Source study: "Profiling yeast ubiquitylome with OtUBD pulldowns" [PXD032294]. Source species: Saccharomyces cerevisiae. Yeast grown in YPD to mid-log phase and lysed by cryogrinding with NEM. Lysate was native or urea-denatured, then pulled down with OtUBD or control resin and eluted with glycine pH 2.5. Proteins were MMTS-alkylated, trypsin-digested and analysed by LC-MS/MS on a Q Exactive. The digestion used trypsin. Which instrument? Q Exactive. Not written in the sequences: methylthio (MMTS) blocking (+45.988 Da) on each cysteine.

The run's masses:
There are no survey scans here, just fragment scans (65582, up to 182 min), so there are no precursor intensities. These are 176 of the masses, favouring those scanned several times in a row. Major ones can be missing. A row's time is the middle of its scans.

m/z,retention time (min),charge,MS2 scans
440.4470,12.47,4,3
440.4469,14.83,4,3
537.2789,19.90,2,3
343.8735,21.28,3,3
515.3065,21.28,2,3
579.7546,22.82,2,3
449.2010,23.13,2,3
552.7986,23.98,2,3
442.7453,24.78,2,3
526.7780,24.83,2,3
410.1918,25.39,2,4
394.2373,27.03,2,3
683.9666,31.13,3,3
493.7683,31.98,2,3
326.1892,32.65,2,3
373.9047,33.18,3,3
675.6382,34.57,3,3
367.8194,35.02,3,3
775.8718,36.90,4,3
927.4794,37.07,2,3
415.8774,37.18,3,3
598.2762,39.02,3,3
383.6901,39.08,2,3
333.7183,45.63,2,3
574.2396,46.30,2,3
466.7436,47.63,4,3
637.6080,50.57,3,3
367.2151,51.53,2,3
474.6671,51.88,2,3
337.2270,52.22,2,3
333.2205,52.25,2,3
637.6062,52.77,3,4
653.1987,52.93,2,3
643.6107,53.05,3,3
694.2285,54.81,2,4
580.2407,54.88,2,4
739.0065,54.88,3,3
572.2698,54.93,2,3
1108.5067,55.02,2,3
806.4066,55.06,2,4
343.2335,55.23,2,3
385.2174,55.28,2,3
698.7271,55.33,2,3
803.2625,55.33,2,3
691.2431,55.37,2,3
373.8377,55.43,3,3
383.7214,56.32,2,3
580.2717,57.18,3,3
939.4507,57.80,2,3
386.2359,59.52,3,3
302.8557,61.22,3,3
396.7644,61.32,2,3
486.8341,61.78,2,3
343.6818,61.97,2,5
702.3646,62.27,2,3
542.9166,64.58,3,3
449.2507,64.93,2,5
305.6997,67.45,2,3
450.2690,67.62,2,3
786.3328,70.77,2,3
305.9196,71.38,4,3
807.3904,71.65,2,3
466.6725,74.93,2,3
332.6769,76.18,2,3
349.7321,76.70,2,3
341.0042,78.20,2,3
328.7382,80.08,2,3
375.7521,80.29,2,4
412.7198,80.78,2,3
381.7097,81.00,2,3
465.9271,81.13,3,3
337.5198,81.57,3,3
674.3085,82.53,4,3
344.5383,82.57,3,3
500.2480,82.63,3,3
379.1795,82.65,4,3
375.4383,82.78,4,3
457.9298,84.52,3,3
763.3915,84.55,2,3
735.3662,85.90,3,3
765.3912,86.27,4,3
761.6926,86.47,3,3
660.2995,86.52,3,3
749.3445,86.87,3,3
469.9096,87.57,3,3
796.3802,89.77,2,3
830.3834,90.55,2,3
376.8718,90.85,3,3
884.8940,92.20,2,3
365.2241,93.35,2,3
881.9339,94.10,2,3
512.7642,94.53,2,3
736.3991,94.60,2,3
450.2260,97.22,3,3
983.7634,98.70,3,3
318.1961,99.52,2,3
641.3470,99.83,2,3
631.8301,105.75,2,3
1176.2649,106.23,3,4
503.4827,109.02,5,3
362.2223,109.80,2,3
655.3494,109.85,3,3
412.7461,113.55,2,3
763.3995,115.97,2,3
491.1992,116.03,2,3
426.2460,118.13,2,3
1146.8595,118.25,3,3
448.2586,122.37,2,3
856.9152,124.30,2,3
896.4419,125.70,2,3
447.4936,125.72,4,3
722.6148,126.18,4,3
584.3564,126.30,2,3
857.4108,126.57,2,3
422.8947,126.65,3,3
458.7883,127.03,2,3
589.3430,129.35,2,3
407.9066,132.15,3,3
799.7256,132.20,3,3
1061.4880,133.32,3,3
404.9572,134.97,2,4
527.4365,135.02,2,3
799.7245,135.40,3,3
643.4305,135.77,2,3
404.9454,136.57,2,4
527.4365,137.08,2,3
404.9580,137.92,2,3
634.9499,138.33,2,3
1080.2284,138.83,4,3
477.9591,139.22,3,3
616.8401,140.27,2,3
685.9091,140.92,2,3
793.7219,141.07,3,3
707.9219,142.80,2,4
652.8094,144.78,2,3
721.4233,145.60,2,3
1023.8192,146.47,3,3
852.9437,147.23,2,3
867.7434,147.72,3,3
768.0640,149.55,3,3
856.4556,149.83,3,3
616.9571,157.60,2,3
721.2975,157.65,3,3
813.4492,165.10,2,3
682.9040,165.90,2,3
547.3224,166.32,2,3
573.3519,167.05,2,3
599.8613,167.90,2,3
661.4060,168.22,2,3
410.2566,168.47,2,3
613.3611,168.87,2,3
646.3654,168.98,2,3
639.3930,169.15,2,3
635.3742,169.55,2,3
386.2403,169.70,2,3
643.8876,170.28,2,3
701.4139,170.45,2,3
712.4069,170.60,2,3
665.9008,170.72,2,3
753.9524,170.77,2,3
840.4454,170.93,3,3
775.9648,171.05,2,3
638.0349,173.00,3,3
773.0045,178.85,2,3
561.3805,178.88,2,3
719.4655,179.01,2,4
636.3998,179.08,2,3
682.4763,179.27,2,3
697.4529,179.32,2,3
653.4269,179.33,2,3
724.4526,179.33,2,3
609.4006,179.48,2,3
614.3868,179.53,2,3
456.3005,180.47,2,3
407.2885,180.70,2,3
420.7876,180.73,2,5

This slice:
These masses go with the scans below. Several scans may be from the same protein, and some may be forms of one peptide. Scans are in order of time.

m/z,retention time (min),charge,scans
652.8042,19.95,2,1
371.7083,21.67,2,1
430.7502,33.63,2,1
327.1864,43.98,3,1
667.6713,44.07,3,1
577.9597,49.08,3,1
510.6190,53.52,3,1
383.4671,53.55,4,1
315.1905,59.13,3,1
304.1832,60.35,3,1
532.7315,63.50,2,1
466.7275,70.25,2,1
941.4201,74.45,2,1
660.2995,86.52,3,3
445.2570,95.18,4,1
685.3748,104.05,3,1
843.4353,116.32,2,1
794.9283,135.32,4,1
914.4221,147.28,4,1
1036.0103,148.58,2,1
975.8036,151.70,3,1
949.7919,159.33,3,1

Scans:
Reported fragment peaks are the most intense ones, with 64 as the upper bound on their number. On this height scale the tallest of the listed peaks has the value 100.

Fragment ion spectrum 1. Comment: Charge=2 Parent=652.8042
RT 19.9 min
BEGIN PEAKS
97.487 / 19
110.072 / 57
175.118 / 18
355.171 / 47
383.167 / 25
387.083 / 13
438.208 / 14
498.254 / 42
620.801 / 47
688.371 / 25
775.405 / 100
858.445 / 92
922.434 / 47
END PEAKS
Sequence: SSAHM[Oxidation]SSNAIQR
Assignment confidence: probable
From: Cell division control protein 10 (CDC10, P25342)
Peak labels: H immonium (110.072), y1 (175.118), a4 (355.171), b4 (383.167), precursor-CH4SO^2+ (620.801), y6 (688.371), y7 (775.405), y8-CH4SO (858.445), y8 (922.434)

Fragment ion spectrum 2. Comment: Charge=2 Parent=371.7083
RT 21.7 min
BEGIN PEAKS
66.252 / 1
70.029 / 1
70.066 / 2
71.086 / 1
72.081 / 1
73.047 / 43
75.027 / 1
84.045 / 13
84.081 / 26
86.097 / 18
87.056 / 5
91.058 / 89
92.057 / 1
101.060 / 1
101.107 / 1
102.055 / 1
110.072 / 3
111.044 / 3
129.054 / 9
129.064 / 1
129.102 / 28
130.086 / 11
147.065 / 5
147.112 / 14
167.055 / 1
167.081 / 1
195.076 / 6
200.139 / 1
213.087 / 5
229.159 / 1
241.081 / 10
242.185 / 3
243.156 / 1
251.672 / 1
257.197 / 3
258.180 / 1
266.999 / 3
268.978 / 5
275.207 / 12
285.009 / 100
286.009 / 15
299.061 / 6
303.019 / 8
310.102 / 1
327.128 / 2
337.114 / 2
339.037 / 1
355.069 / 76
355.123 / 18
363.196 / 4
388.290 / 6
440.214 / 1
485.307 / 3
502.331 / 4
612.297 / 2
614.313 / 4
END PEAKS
Sequence: no reliable match

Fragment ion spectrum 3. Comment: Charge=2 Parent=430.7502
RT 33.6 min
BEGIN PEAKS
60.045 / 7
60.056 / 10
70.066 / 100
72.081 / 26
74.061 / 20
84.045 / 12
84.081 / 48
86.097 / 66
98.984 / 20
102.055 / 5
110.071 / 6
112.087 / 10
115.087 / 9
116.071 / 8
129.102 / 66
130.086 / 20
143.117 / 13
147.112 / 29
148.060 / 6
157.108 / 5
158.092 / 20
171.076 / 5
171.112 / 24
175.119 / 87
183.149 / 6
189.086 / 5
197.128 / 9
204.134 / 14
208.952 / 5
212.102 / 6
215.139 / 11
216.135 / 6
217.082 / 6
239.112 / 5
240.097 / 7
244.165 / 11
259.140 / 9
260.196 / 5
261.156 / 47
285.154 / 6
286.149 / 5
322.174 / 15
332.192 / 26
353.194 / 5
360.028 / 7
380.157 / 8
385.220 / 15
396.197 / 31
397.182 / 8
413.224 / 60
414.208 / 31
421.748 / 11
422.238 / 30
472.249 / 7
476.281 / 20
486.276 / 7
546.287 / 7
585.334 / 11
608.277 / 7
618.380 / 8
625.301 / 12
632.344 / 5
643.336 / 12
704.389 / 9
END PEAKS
Sequence: RLDSITR
Assignment confidence: confident
From: Metal resistance protein YCF1 (YCF1, P39109)
Peak labels: S immonium (60.045), T immonium (74.061), L/I immonium (86.097), R-NH3 immonium (112.087), y1-H2O (157.108), y1-NH3 (158.092), y1 (175.119), y2-NH3 (259.140), b3 (385.220), precursor-H2O^2+ (421.748), precursor-NH3^2+ (422.238), b4 (472.249), y4 (476.281), b5 (585.334), y6 (704.389)

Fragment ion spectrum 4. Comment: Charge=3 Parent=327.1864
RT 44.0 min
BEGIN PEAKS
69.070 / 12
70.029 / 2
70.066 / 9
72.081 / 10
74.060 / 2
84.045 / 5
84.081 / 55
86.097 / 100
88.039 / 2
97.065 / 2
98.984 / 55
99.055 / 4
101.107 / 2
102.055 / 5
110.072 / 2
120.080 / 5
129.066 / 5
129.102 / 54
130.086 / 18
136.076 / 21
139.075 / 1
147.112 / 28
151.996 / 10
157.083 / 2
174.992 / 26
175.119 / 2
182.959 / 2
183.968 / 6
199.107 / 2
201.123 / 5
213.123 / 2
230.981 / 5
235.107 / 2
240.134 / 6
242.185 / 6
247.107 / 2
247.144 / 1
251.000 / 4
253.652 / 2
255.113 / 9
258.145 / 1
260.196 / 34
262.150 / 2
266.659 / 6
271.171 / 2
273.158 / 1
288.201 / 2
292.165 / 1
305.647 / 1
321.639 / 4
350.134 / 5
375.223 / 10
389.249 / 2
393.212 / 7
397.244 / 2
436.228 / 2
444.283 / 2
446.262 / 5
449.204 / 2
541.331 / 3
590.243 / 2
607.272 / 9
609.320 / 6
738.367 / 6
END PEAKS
Sequence: IKEYADLK
Assignment confidence: confident
From: Metal resistance protein YCF1 (YCF1, P39109)
Peak labels: y1^2+ (74.060), E-H2O immonium (84.045), K-NH3 immonium (84.081), L/I immonium (86.097), D immonium (88.039), K immonium (101.107), E immonium (102.055), y1-H2O (129.102), y1-NH3 (130.086), Y immonium (136.076), y1 (147.112), b2 (242.185), y2 (260.196), int(YAD) (350.134), y3 (375.223), y4 (446.262), y5 (609.320), y6 (738.367)

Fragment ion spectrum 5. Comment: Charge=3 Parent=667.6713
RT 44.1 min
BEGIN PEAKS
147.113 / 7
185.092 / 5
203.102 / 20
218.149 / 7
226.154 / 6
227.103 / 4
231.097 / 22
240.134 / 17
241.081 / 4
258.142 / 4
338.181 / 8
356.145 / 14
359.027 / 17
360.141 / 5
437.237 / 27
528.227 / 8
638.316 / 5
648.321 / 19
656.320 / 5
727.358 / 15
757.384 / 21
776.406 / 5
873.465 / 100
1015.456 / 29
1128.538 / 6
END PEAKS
Sequence: TEEKPEETAIPKEEATAK
Assignment confidence: confident
From: Mitochondrial distribution and morphology protein 38 (MDM38, Q08179)
Peak labels: y1 (147.113), a2 (203.102), y2 (218.149), int(KP) (226.154), int(PE) (227.103), b2 (231.097), int(EK-H2O) (240.134), int(EK) (258.142), int(PEE) (356.145), b3 (360.141), y8^2+ (437.237), int(PEETA) (528.227), y6 (648.321), int(PKEEAT) (656.320), y14^2+ (757.384), y7 (776.406), y8 (873.465), b9 (1015.456), b10 (1128.538)

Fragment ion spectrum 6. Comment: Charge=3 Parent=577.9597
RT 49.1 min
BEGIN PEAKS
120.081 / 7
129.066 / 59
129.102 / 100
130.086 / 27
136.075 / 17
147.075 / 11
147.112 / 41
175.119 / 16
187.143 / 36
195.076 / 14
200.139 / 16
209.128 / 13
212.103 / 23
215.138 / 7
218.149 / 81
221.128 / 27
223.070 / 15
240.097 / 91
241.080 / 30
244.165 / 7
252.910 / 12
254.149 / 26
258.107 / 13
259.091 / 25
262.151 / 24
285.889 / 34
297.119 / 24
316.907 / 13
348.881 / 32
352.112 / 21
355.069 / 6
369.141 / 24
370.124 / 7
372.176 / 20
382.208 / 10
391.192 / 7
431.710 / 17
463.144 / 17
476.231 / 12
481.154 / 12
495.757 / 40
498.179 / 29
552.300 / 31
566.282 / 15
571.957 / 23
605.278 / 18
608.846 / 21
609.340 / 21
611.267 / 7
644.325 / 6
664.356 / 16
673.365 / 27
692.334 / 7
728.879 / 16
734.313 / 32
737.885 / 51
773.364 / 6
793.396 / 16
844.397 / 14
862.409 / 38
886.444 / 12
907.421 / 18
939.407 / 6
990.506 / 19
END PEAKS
Sequence: EQEELIKKEEEEAK
Assignment confidence: confident
From: Mitochondrial distribution and morphology protein 38 (MDM38, Q08179)
Peak labels: y1-H2O (129.102), y1-NH3 (130.086), y1 (147.112), y2-H2O (200.139), y2 (218.149), b2-H2O (240.097), b2-NH3 (241.080), b2 (258.107), int(EE) (259.091), b3-H2O (369.141), b3-NH3 (370.124), int(EEL) (372.176), y7^2+ (431.710), y4 (476.231), y8^2+ (495.757), b4-H2O (498.179), y9^2+ (552.300), precursor-H2O^3+ (571.957), y5 (605.278), y10^2+ (608.846), b5-H2O (611.267), y11-H2O^2+ (664.356), y11^2+ (673.365), y12-H2O^2+ (728.879), y6 (734.313), y12^2+ (737.885), b13^2+ (793.396), y7-H2O (844.397), y7 (862.409), y8 (990.506)

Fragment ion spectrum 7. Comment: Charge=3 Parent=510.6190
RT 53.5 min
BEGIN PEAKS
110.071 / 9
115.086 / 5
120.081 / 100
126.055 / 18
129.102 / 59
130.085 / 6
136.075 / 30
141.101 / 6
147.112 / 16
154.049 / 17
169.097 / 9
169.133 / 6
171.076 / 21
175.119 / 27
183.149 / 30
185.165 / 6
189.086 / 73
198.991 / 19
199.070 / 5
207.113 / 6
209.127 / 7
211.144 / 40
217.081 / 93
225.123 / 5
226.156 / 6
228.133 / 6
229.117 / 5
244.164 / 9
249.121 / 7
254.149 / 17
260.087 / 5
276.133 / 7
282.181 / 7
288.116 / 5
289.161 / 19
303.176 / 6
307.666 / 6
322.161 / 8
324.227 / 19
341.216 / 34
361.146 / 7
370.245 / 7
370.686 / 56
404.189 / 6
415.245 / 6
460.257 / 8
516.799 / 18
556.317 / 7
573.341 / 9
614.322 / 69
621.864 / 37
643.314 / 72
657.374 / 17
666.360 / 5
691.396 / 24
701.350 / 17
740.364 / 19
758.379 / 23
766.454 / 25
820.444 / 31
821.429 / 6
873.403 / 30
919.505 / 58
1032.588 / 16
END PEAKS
Sequence: SEAPLIVEGHRPPK
Assignment confidence: confident
From: Metal resistance protein YCF1 (YCF1, P39109)
Peak labels: H immonium (110.071), y1-H2O (129.102), y1-NH3 (130.085), y1 (147.112), a2 (189.086), b2-H2O (199.070), b2 (217.081), y2-H2O (226.156), y2 (244.164), int(APL) (282.181), b3 (288.116), int(PLI) (324.227), y3 (341.216), y8^2+ (460.257), y9^2+ (516.799), y10^2+ (573.341), y11^2+ (621.864), y6 (691.396), y7 (820.444), b8-H2O (821.429), y8 (919.505), y9 (1032.588)

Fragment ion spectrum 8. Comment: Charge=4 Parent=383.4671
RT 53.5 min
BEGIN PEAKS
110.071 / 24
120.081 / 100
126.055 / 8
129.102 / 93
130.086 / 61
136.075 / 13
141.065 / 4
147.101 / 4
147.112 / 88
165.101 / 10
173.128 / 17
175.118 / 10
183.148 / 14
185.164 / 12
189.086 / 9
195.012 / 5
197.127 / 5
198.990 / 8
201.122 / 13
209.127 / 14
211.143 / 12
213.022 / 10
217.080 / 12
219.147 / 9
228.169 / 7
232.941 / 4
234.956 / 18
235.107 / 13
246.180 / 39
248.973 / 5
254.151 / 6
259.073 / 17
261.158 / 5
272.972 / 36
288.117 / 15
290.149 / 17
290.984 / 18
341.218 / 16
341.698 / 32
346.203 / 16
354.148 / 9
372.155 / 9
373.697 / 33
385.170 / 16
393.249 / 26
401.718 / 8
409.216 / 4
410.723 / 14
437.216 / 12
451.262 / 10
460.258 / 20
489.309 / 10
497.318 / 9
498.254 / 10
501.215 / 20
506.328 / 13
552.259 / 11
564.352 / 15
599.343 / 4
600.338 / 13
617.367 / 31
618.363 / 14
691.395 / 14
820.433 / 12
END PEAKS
Sequence: SEAPLIVEGHRPPK as its M+1 isotope
Assignment confidence: confident
From: Metal resistance protein YCF1 (YCF1, P39109)
Peak labels: H immonium (110.071), y1-H2O (129.102), y1-NH3 (130.086), y1 (147.112), a2 (189.086), b2 (217.080), b3 (288.117), y3 (341.218), y6^2+ (346.203), b4 (385.170), y7-H2O^2+ (401.718), y7^2+ (410.723), y8^2+ (460.258), y4 (497.318), b5 (498.254), y6 (691.395), y7 (820.433)

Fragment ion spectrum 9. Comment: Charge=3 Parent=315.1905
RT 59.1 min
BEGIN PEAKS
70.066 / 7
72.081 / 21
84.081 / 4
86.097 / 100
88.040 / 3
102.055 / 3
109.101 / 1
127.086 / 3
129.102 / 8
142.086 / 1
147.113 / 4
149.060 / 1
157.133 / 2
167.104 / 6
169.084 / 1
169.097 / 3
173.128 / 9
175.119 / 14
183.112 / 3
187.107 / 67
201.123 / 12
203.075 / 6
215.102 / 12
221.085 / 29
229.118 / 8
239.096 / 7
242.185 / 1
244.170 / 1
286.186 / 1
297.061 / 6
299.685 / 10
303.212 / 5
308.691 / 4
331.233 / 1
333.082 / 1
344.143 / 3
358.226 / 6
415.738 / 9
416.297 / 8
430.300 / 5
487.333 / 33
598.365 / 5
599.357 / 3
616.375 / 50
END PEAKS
Sequence: LDVEALKR
Assignment confidence: confident
From: Cell division control protein 10 (CDC10, P25342)
Peak labels: V immonium (72.081), K-NH3 immonium (84.081), L/I immonium (86.097), D immonium (88.040), E immonium (102.055), y1 (175.119), int(DV-CO) (187.107), a2 (201.123), int(DV) (215.102), b2 (229.118), int(LK) (242.185), y4^2+ (244.170), y2-NH3 (286.186), y5-H2O^2+ (299.685), y2 (303.212), y5^2+ (308.691), int(DVE) (344.143), y6^2+ (358.226), y7^2+ (415.738), y3 (416.297), y4 (487.333), y5-H2O (598.365), y5 (616.375)

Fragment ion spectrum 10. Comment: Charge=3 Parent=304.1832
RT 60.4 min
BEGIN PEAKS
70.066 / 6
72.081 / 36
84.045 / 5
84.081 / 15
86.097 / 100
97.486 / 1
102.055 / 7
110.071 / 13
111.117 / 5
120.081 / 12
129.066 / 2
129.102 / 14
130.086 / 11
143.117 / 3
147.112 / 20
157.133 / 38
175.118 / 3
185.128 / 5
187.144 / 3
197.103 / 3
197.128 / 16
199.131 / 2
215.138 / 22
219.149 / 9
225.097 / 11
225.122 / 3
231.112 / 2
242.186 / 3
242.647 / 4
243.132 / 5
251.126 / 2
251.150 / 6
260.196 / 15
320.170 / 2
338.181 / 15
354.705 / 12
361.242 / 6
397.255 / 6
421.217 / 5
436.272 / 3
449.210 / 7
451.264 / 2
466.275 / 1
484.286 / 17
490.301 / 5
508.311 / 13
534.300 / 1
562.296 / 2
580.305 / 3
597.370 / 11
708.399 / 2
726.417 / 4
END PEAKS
Sequence: ALELSHLK
Assignment confidence: confident
From: Metal resistance protein YCF1 (YCF1, P39109)
Peak labels: E-H2O immonium (84.045), K-NH3 immonium (84.081), L/I immonium (86.097), E immonium (102.055), H immonium (110.071), y1-H2O (129.102), y1-NH3 (130.086), y1 (147.112), a2 (157.133), b2 (185.128), int(SH-CO) (197.103), y3^2+ (199.131), int(LE-CO) (215.138), int(SH) (225.097), int(LE-H2O) (225.122), y2-H2O (242.186), y4^2+ (242.647), int(LE) (243.132), int(HL) (251.150), y2 (260.196), int(LSH-H2O) (320.170), int(LSH) (338.181), y6-H2O^2+ (354.705), y3 (397.255), int(LSHL) (451.264), y4-H2O (466.275), y4 (484.286), y5 (597.370), y6-H2O (708.399), y6 (726.417)

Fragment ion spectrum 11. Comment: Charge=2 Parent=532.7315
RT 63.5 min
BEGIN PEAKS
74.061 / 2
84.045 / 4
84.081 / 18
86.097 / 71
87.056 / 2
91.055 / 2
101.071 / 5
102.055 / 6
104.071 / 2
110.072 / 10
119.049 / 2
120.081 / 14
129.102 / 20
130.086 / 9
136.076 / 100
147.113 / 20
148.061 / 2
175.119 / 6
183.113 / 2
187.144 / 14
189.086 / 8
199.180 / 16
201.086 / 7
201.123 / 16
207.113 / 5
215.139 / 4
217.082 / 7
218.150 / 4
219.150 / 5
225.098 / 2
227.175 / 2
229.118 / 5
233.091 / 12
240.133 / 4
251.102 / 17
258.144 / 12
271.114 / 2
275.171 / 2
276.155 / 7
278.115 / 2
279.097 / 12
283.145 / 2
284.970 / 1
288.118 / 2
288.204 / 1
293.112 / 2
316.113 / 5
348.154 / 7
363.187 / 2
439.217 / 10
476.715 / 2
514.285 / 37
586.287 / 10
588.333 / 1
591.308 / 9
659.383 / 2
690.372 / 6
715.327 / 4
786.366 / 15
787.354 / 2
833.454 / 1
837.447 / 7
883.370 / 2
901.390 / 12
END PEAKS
Sequence: YDAEFYEK
Assignment confidence: confident
From: Metal resistance protein YCF1 (YCF1, P39109)
Peak labels: E-H2O immonium (84.045), K-NH3 immonium (84.081), E immonium (102.055), F immonium (120.081), y1-H2O (129.102), y1-NH3 (130.086), Y immonium (136.076), y1 (147.113), int(AE) (201.086), a2 (251.102), y2-H2O (258.144), y2 (276.155), b2 (279.097), int(YE) (293.112), int(DAE) (316.113), int(AEF) (348.154), y3 (439.217), y4 (586.287), y5 (715.327), y6 (786.366), y7 (901.390)

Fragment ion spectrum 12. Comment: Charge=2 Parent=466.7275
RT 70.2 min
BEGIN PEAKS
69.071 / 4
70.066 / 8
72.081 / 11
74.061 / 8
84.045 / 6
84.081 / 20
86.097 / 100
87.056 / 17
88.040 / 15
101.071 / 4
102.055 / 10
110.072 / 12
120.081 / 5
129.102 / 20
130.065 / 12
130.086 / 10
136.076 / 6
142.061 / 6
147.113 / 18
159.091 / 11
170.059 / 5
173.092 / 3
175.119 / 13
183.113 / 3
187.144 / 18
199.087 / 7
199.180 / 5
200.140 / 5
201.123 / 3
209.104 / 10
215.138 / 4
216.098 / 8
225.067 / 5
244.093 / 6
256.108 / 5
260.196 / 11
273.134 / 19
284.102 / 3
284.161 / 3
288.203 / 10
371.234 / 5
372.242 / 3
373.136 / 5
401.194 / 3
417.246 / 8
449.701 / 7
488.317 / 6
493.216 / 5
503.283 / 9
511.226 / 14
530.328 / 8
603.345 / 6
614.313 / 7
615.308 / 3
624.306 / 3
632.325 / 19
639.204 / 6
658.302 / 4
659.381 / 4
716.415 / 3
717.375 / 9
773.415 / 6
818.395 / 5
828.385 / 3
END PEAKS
Sequence: NWENELK
Assignment confidence: confident
From: Metal resistance protein YCF1 (YCF1, P39109)
Peak labels: E-H2O immonium (84.045), K-NH3 immonium (84.081), L/I immonium (86.097), a1 (87.056), E immonium (102.055), y1-H2O (129.102), y1-NH3 (130.086), y1 (147.113), W immonium (159.091), y2 (260.196), a2 (273.134), b2-NH3 (284.102), int(ENE) (373.136), y6-NH3^2+ (401.194), y4 (503.283), y5-H2O (614.313), y5 (632.325)
Probably mixed in: HASTNINELEIR, charge 3, m/z 466.25; its peaks: y1 (175.119), b2 (209.104), y2 (288.203), y3 (417.246), b5 (511.226), y4 (530.328), b6 (624.306), y6 (773.415)

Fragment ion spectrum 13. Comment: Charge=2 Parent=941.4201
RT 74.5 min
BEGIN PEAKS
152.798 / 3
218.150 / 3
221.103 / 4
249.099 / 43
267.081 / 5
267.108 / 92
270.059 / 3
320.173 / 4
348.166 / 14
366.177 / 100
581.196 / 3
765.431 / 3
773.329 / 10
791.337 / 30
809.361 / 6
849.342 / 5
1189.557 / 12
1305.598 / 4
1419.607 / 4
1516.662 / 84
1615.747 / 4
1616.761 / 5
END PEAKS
Sequence: EHVPDDINLDEEEEAK
Assignment confidence: probable
From: Mitochondrial distribution and morphology protein 38 (MDM38, Q08179)
Peak labels: y2 (218.150), b2-H2O (249.099), b2 (267.108), b3-H2O (348.166), b3 (366.177), y7 (849.342), y10 (1189.557), y12 (1419.607), y13 (1516.662), y14 (1615.747), y14 M+1 (1616.761)

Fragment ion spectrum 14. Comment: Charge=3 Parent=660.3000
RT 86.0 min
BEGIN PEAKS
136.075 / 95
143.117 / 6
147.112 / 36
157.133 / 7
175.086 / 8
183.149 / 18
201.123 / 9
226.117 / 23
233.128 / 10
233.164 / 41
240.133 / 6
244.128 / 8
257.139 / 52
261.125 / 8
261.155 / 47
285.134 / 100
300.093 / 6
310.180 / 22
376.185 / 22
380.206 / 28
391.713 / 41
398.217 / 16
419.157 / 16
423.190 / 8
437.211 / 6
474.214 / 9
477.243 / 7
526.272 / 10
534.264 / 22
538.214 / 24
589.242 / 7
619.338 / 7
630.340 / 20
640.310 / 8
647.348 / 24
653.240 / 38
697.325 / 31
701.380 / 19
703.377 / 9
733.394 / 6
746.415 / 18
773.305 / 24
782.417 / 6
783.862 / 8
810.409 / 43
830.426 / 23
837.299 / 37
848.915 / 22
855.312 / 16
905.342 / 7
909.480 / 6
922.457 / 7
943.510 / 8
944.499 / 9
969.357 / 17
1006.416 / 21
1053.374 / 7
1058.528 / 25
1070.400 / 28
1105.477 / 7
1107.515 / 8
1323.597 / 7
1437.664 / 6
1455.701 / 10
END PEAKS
Sequence: unassigned

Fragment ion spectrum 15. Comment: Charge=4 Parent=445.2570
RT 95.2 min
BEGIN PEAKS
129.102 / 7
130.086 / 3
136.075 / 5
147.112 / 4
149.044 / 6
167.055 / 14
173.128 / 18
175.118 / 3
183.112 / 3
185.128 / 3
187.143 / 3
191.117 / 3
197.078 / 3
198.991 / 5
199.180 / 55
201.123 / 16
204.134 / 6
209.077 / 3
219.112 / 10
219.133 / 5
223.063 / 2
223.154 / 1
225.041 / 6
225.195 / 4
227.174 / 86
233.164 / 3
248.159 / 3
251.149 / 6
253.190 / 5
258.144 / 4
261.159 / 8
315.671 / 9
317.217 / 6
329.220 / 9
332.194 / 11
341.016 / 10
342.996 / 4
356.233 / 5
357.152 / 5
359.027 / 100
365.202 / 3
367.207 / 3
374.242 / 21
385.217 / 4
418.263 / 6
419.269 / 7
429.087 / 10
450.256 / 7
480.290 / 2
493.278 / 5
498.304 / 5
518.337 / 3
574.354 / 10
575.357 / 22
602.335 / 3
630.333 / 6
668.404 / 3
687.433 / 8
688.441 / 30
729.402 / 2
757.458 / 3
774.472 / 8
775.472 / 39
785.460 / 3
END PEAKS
Sequence: HLIEHVLGPNGLLHTK
Assignment confidence: probable
From: Metal resistance protein YCF1 (YCF1, P39109)
Peak labels: y1-H2O (129.102), y1-NH3 (130.086), y1 (147.112), a2 (223.154), y2 (248.159), b2 (251.149), b5^2+ (315.671), b6^2+ (365.202), y3-H2O (367.207), y3 (385.217), b8^2+ (450.256), y4-H2O (480.290), b4 (493.278), y4 (498.304), a5 (602.335), b5 (630.333), y6 (668.404), b6 (729.402)
Probably mixed in: ISLGVTLGK, charge 2, m/z 444.28; its peaks: b2 (201.123), y2 (204.134), y3 (317.217), y4 (418.263), y6 (574.354), y7 (687.433), y8 (774.472)

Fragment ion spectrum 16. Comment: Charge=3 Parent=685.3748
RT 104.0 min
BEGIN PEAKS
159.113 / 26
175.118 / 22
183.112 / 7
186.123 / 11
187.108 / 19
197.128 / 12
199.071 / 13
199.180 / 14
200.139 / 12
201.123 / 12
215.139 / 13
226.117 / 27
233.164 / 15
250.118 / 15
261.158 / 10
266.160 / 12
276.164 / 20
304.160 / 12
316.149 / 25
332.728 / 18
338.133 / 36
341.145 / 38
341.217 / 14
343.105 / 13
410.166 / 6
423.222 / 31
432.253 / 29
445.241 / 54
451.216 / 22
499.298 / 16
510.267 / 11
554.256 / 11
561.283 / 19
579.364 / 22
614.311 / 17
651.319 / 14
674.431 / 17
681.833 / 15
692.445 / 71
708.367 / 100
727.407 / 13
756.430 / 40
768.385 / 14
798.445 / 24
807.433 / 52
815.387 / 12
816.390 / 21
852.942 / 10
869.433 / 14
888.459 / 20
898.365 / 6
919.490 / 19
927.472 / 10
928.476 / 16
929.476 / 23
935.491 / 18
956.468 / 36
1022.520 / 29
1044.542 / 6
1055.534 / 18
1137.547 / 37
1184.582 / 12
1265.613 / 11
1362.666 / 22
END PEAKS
Sequence: HKLSIIPQDSQVFEGTVR
Assignment confidence: confident
From: Metal resistance protein YCF1 (YCF1, P39109)
Peak labels: y1 (175.118), b2 (266.160), int(PQD) (341.145), y4 (432.253), b5 (579.364), b6-H2O (674.431), y12^2+ (681.833), b6 (692.445), y6 (708.367), y7 (807.433), y8 (935.491), y9 (1022.520), y10 (1137.547), y11 (1265.613), y12 (1362.666)

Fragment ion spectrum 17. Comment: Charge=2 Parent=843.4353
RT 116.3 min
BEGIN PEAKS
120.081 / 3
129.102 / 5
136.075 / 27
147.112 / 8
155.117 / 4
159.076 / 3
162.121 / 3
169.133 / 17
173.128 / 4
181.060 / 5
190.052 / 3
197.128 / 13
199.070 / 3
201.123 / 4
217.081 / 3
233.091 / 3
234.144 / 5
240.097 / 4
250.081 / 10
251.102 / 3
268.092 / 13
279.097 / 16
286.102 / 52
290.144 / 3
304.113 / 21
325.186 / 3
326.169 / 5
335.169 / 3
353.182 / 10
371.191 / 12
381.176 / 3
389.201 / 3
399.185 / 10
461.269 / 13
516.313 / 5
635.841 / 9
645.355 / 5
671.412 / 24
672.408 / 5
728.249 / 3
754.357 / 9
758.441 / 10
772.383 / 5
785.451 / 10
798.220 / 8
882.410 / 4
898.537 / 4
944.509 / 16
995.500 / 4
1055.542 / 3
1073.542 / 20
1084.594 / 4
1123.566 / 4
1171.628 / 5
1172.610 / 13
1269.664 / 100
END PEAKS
Sequence: ESSIPVEGELEQLQK
Assignment confidence: confident
From: Metal resistance protein YCF1 (YCF1, P39109)
Peak labels: y1-H2O (129.102), y1 (147.112), int(PV-CO) (169.133), int(SI-CO) (173.128), int(PV) (197.128), b2-H2O (199.070), int(SI) (201.123), b2 (217.081), b3-H2O (286.102), b3 (304.113), int(PVE) (326.169), int(LEQ-H2O) (353.182), int(LEQ) (371.191), b4-H2O (399.185), y4 (516.313), y5 (645.355), y6 (758.441), y8 (944.509), y9-H2O (1055.542), y9 (1073.542), y10 (1172.610), y11 (1269.664)

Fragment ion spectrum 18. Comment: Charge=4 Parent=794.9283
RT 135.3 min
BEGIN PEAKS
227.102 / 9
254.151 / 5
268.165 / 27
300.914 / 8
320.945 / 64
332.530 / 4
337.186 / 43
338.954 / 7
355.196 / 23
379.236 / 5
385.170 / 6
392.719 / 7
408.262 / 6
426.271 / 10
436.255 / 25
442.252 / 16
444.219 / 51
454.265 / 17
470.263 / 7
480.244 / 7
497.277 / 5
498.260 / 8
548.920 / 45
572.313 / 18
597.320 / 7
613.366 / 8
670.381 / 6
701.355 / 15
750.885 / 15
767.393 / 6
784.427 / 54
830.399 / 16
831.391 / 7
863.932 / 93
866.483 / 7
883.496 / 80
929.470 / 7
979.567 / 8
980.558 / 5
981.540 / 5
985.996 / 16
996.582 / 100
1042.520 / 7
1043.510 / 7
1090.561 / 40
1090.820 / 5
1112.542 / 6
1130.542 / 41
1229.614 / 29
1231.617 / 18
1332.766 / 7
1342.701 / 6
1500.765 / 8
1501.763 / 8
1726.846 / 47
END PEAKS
Sequence: none found

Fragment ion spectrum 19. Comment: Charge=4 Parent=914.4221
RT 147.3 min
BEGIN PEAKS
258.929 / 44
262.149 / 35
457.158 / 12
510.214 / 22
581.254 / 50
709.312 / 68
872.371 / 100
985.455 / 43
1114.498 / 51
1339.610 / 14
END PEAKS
Sequence: LKDIM[Oxidation]NDDKTIDYEGVESLSQEELYQACVSR as its M+1 isotope
Assignment confidence: possible
From: Mitochondrial distribution and morphology protein 38 (MDM38, Q08179), if the peptide is right
Peak labels: y2 (262.149), y4 (510.214), y5 (581.254), y6 (709.312), y7 (872.371), y8 (985.455), y9 (1114.498)

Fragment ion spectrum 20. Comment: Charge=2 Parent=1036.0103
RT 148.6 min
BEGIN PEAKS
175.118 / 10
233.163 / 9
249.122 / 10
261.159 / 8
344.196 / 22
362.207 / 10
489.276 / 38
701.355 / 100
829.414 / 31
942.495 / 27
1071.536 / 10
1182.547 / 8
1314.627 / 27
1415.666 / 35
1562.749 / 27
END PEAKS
Sequence: LFTFFTNEELQPDSVQR
Assignment confidence: confident
From: Metal resistance protein YCF1 (YCF1, P39109)
Peak labels: y1 (175.118), a2 (233.163), int(FT) (249.122), b2 (261.159), b3-H2O (344.196), b3 (362.207), y4 (489.276), y6 (701.355), y7 (829.414), y8 (942.495), y9 (1071.536), y11 (1314.627), y12 (1415.666), y13 (1562.749)

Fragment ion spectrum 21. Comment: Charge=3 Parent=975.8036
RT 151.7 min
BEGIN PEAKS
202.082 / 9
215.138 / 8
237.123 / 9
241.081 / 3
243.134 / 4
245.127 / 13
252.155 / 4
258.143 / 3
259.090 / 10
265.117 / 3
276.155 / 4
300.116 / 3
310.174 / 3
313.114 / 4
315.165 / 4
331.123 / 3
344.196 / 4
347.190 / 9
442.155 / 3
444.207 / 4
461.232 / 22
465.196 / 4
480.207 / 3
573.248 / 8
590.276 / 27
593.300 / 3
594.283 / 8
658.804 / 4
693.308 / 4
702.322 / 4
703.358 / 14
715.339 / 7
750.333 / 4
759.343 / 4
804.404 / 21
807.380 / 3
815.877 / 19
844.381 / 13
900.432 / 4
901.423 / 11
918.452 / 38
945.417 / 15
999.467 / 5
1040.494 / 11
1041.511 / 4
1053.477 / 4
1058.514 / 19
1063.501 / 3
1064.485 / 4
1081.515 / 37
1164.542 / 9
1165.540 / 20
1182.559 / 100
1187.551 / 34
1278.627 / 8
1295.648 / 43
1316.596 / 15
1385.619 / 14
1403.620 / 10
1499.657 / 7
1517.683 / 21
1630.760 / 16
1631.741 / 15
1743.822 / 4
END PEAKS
Sequence: TSEFLHETLEESNLITYNTIENAEK
Assignment confidence: confident
From: Mitochondrial distribution and morphology protein 38 (MDM38, Q08179)
Peak labels: int(SN) (202.082), int(TL) (215.138), int(TY-CO) (237.123), int(EE-H2O) (241.081), int(LE) (243.134), y2-H2O (258.143), int(EE) (259.090), int(TY) (265.117), y2 (276.155), b3-H2O (300.116), int(ESN-H2O) (313.114), int(SNL) (315.165), int(ESN) (331.123), y3 (347.190), y4-NH3 (444.207), y4 (461.232), b4 (465.196), int(TYNT) (480.207), y5-NH3 (573.248), y5 (590.276), b10^2+ (594.283), b11^2+ (658.804), b12-H2O^2+ (693.308), b12^2+ (702.322), y6 (703.358), b6 (715.339), b13-H2O^2+ (750.333), b13^2+ (759.343), y7 (804.404), b14-NH3^2+ (807.380), b14^2+ (815.877), b7 (844.381), y8-H2O (900.432), y8-NH3 (901.423), y8 (918.452), b8 (945.417), b9-H2O (1040.494), y18^2+ (1041.511), b9 (1058.514), y9-H2O (1063.501), y9-NH3 (1064.485), y9 (1081.515), y10-H2O (1164.542), y10-NH3 (1165.540), y10 (1182.559), b10 (1187.551), y11-NH3 (1278.627), y11 (1295.648), b11 (1316.596), b12-H2O (1385.619), b12 (1403.620), b13-H2O (1499.657), b13 (1517.683), b14 (1630.760), b15 (1743.822)

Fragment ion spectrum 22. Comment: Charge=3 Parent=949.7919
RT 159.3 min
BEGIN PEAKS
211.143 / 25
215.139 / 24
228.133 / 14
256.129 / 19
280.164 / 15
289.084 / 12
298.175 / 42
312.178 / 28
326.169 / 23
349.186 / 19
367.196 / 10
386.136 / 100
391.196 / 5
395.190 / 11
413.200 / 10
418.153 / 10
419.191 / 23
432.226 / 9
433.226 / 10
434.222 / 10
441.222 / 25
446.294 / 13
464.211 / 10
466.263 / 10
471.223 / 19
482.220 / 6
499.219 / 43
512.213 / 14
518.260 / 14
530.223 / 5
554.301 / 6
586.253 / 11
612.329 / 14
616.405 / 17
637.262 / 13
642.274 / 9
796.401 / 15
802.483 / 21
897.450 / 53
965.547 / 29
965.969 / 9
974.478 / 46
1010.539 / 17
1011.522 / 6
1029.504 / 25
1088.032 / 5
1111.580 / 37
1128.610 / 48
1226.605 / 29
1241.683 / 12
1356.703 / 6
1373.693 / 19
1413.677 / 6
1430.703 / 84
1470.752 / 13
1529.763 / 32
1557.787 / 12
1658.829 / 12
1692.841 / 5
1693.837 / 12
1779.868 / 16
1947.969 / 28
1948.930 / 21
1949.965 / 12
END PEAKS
Sequence: [Acetyl]-MDPLSSVQPASYVGFDTITNQIEHR
Assignment confidence: confident
From: Cell division control protein 10 (CDC10, P25342)
Peak labels: int(PL) (211.143), int(TI) (215.139), int(VQ) (228.133), int(PAS) (256.129), int(PLS-H2O) (280.164), b2 (289.084), int(PLS) (298.175), y2 (312.178), int(DPL) (326.169), b3 (386.136), int(DPLS) (413.200), int(PASY) (419.191), y3 (441.222), a4 (471.223), b4 (499.219), int(PASYV) (518.260), y4 (554.301), b5 (586.253), int(PLSSVQ) (612.329), y6 (796.401), y7 (897.450), y17-NH3^2+ (965.969), y17^2+ (974.478), y8 (1010.539), y18-H2O^2+ (1029.504), y19^2+ (1088.032), y9 (1111.580), y10 (1226.605), y11 (1373.693), y12-NH3 (1413.677), y12 (1430.703), y13 (1529.763), y14 (1692.841), y15 (1779.868), y17 (1947.969)

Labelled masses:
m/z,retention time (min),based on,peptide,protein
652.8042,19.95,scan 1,SSAHM[Oxidation]SSNAIQR,CDC10
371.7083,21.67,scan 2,unknown,-
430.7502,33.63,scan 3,RLDSITR,YCF1
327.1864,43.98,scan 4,IKEYADLK,YCF1
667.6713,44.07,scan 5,TEEKPEETAIPKEEATAK,MDM38
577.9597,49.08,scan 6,EQEELIKKEEEEAK,MDM38
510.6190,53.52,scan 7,SEAPLIVEGHRPPK,YCF1
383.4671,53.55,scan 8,SEAPLIVEGHRPPK as its M+1 isotope,YCF1
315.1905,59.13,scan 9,LDVEALKR,CDC10
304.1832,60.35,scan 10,ALELSHLK,YCF1
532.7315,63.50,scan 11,YDAEFYEK,YCF1
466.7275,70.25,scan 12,NWENELK,YCF1
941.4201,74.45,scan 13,EHVPDDINLDEEEEAK,MDM38
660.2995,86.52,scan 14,unknown,-
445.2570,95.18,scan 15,HLIEHVLGPNGLLHTK,YCF1
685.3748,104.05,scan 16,HKLSIIPQDSQVFEGTVR,YCF1
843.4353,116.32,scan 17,ESSIPVEGELEQLQK,YCF1
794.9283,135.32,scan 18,unknown,-
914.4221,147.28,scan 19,LKDIM[Oxidation]NDDKTIDYEGVESLSQEELYQACVSR as its M+1 isotope (uncertain),"MDM38, if the peptide is right"
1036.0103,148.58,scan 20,LFTFFTNEELQPDSVQR,YCF1
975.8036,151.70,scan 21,TSEFLHETLEESNLITYNTIENAEK,MDM38
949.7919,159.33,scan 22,[Acetyl]-MDPLSSVQPASYVGFDTITNQIEHR,CDC10

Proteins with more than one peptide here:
- Scans 1, 9 and 22: 3 peptides of Cell division control protein 10 (CDC10, P25342). These scans cover residues 1-25, 160-167 and 311-322 of its 322 residues.
- Scans 3, 4, 7, 8, 10, 11, 12, 15, 16, 17 and 20: 10 peptides of Metal resistance protein YCF1 (YCF1, P39109). These scans cover residues 262-268, 598-614, 717-724, 790-805, 876-890, 1119-1125, 1243-1264, 1347-1364 and 1381-1388 of its 1515 residues.
- Scans 5, 6, 13 and 21: 4 peptides of Mitochondrial distribution and morphology protein 38 (MDM38, Q08179). These scans cover residues 190-214, 437-454, 520-533 and 539-554 of its 573 residues. Scan 19 may belong here too.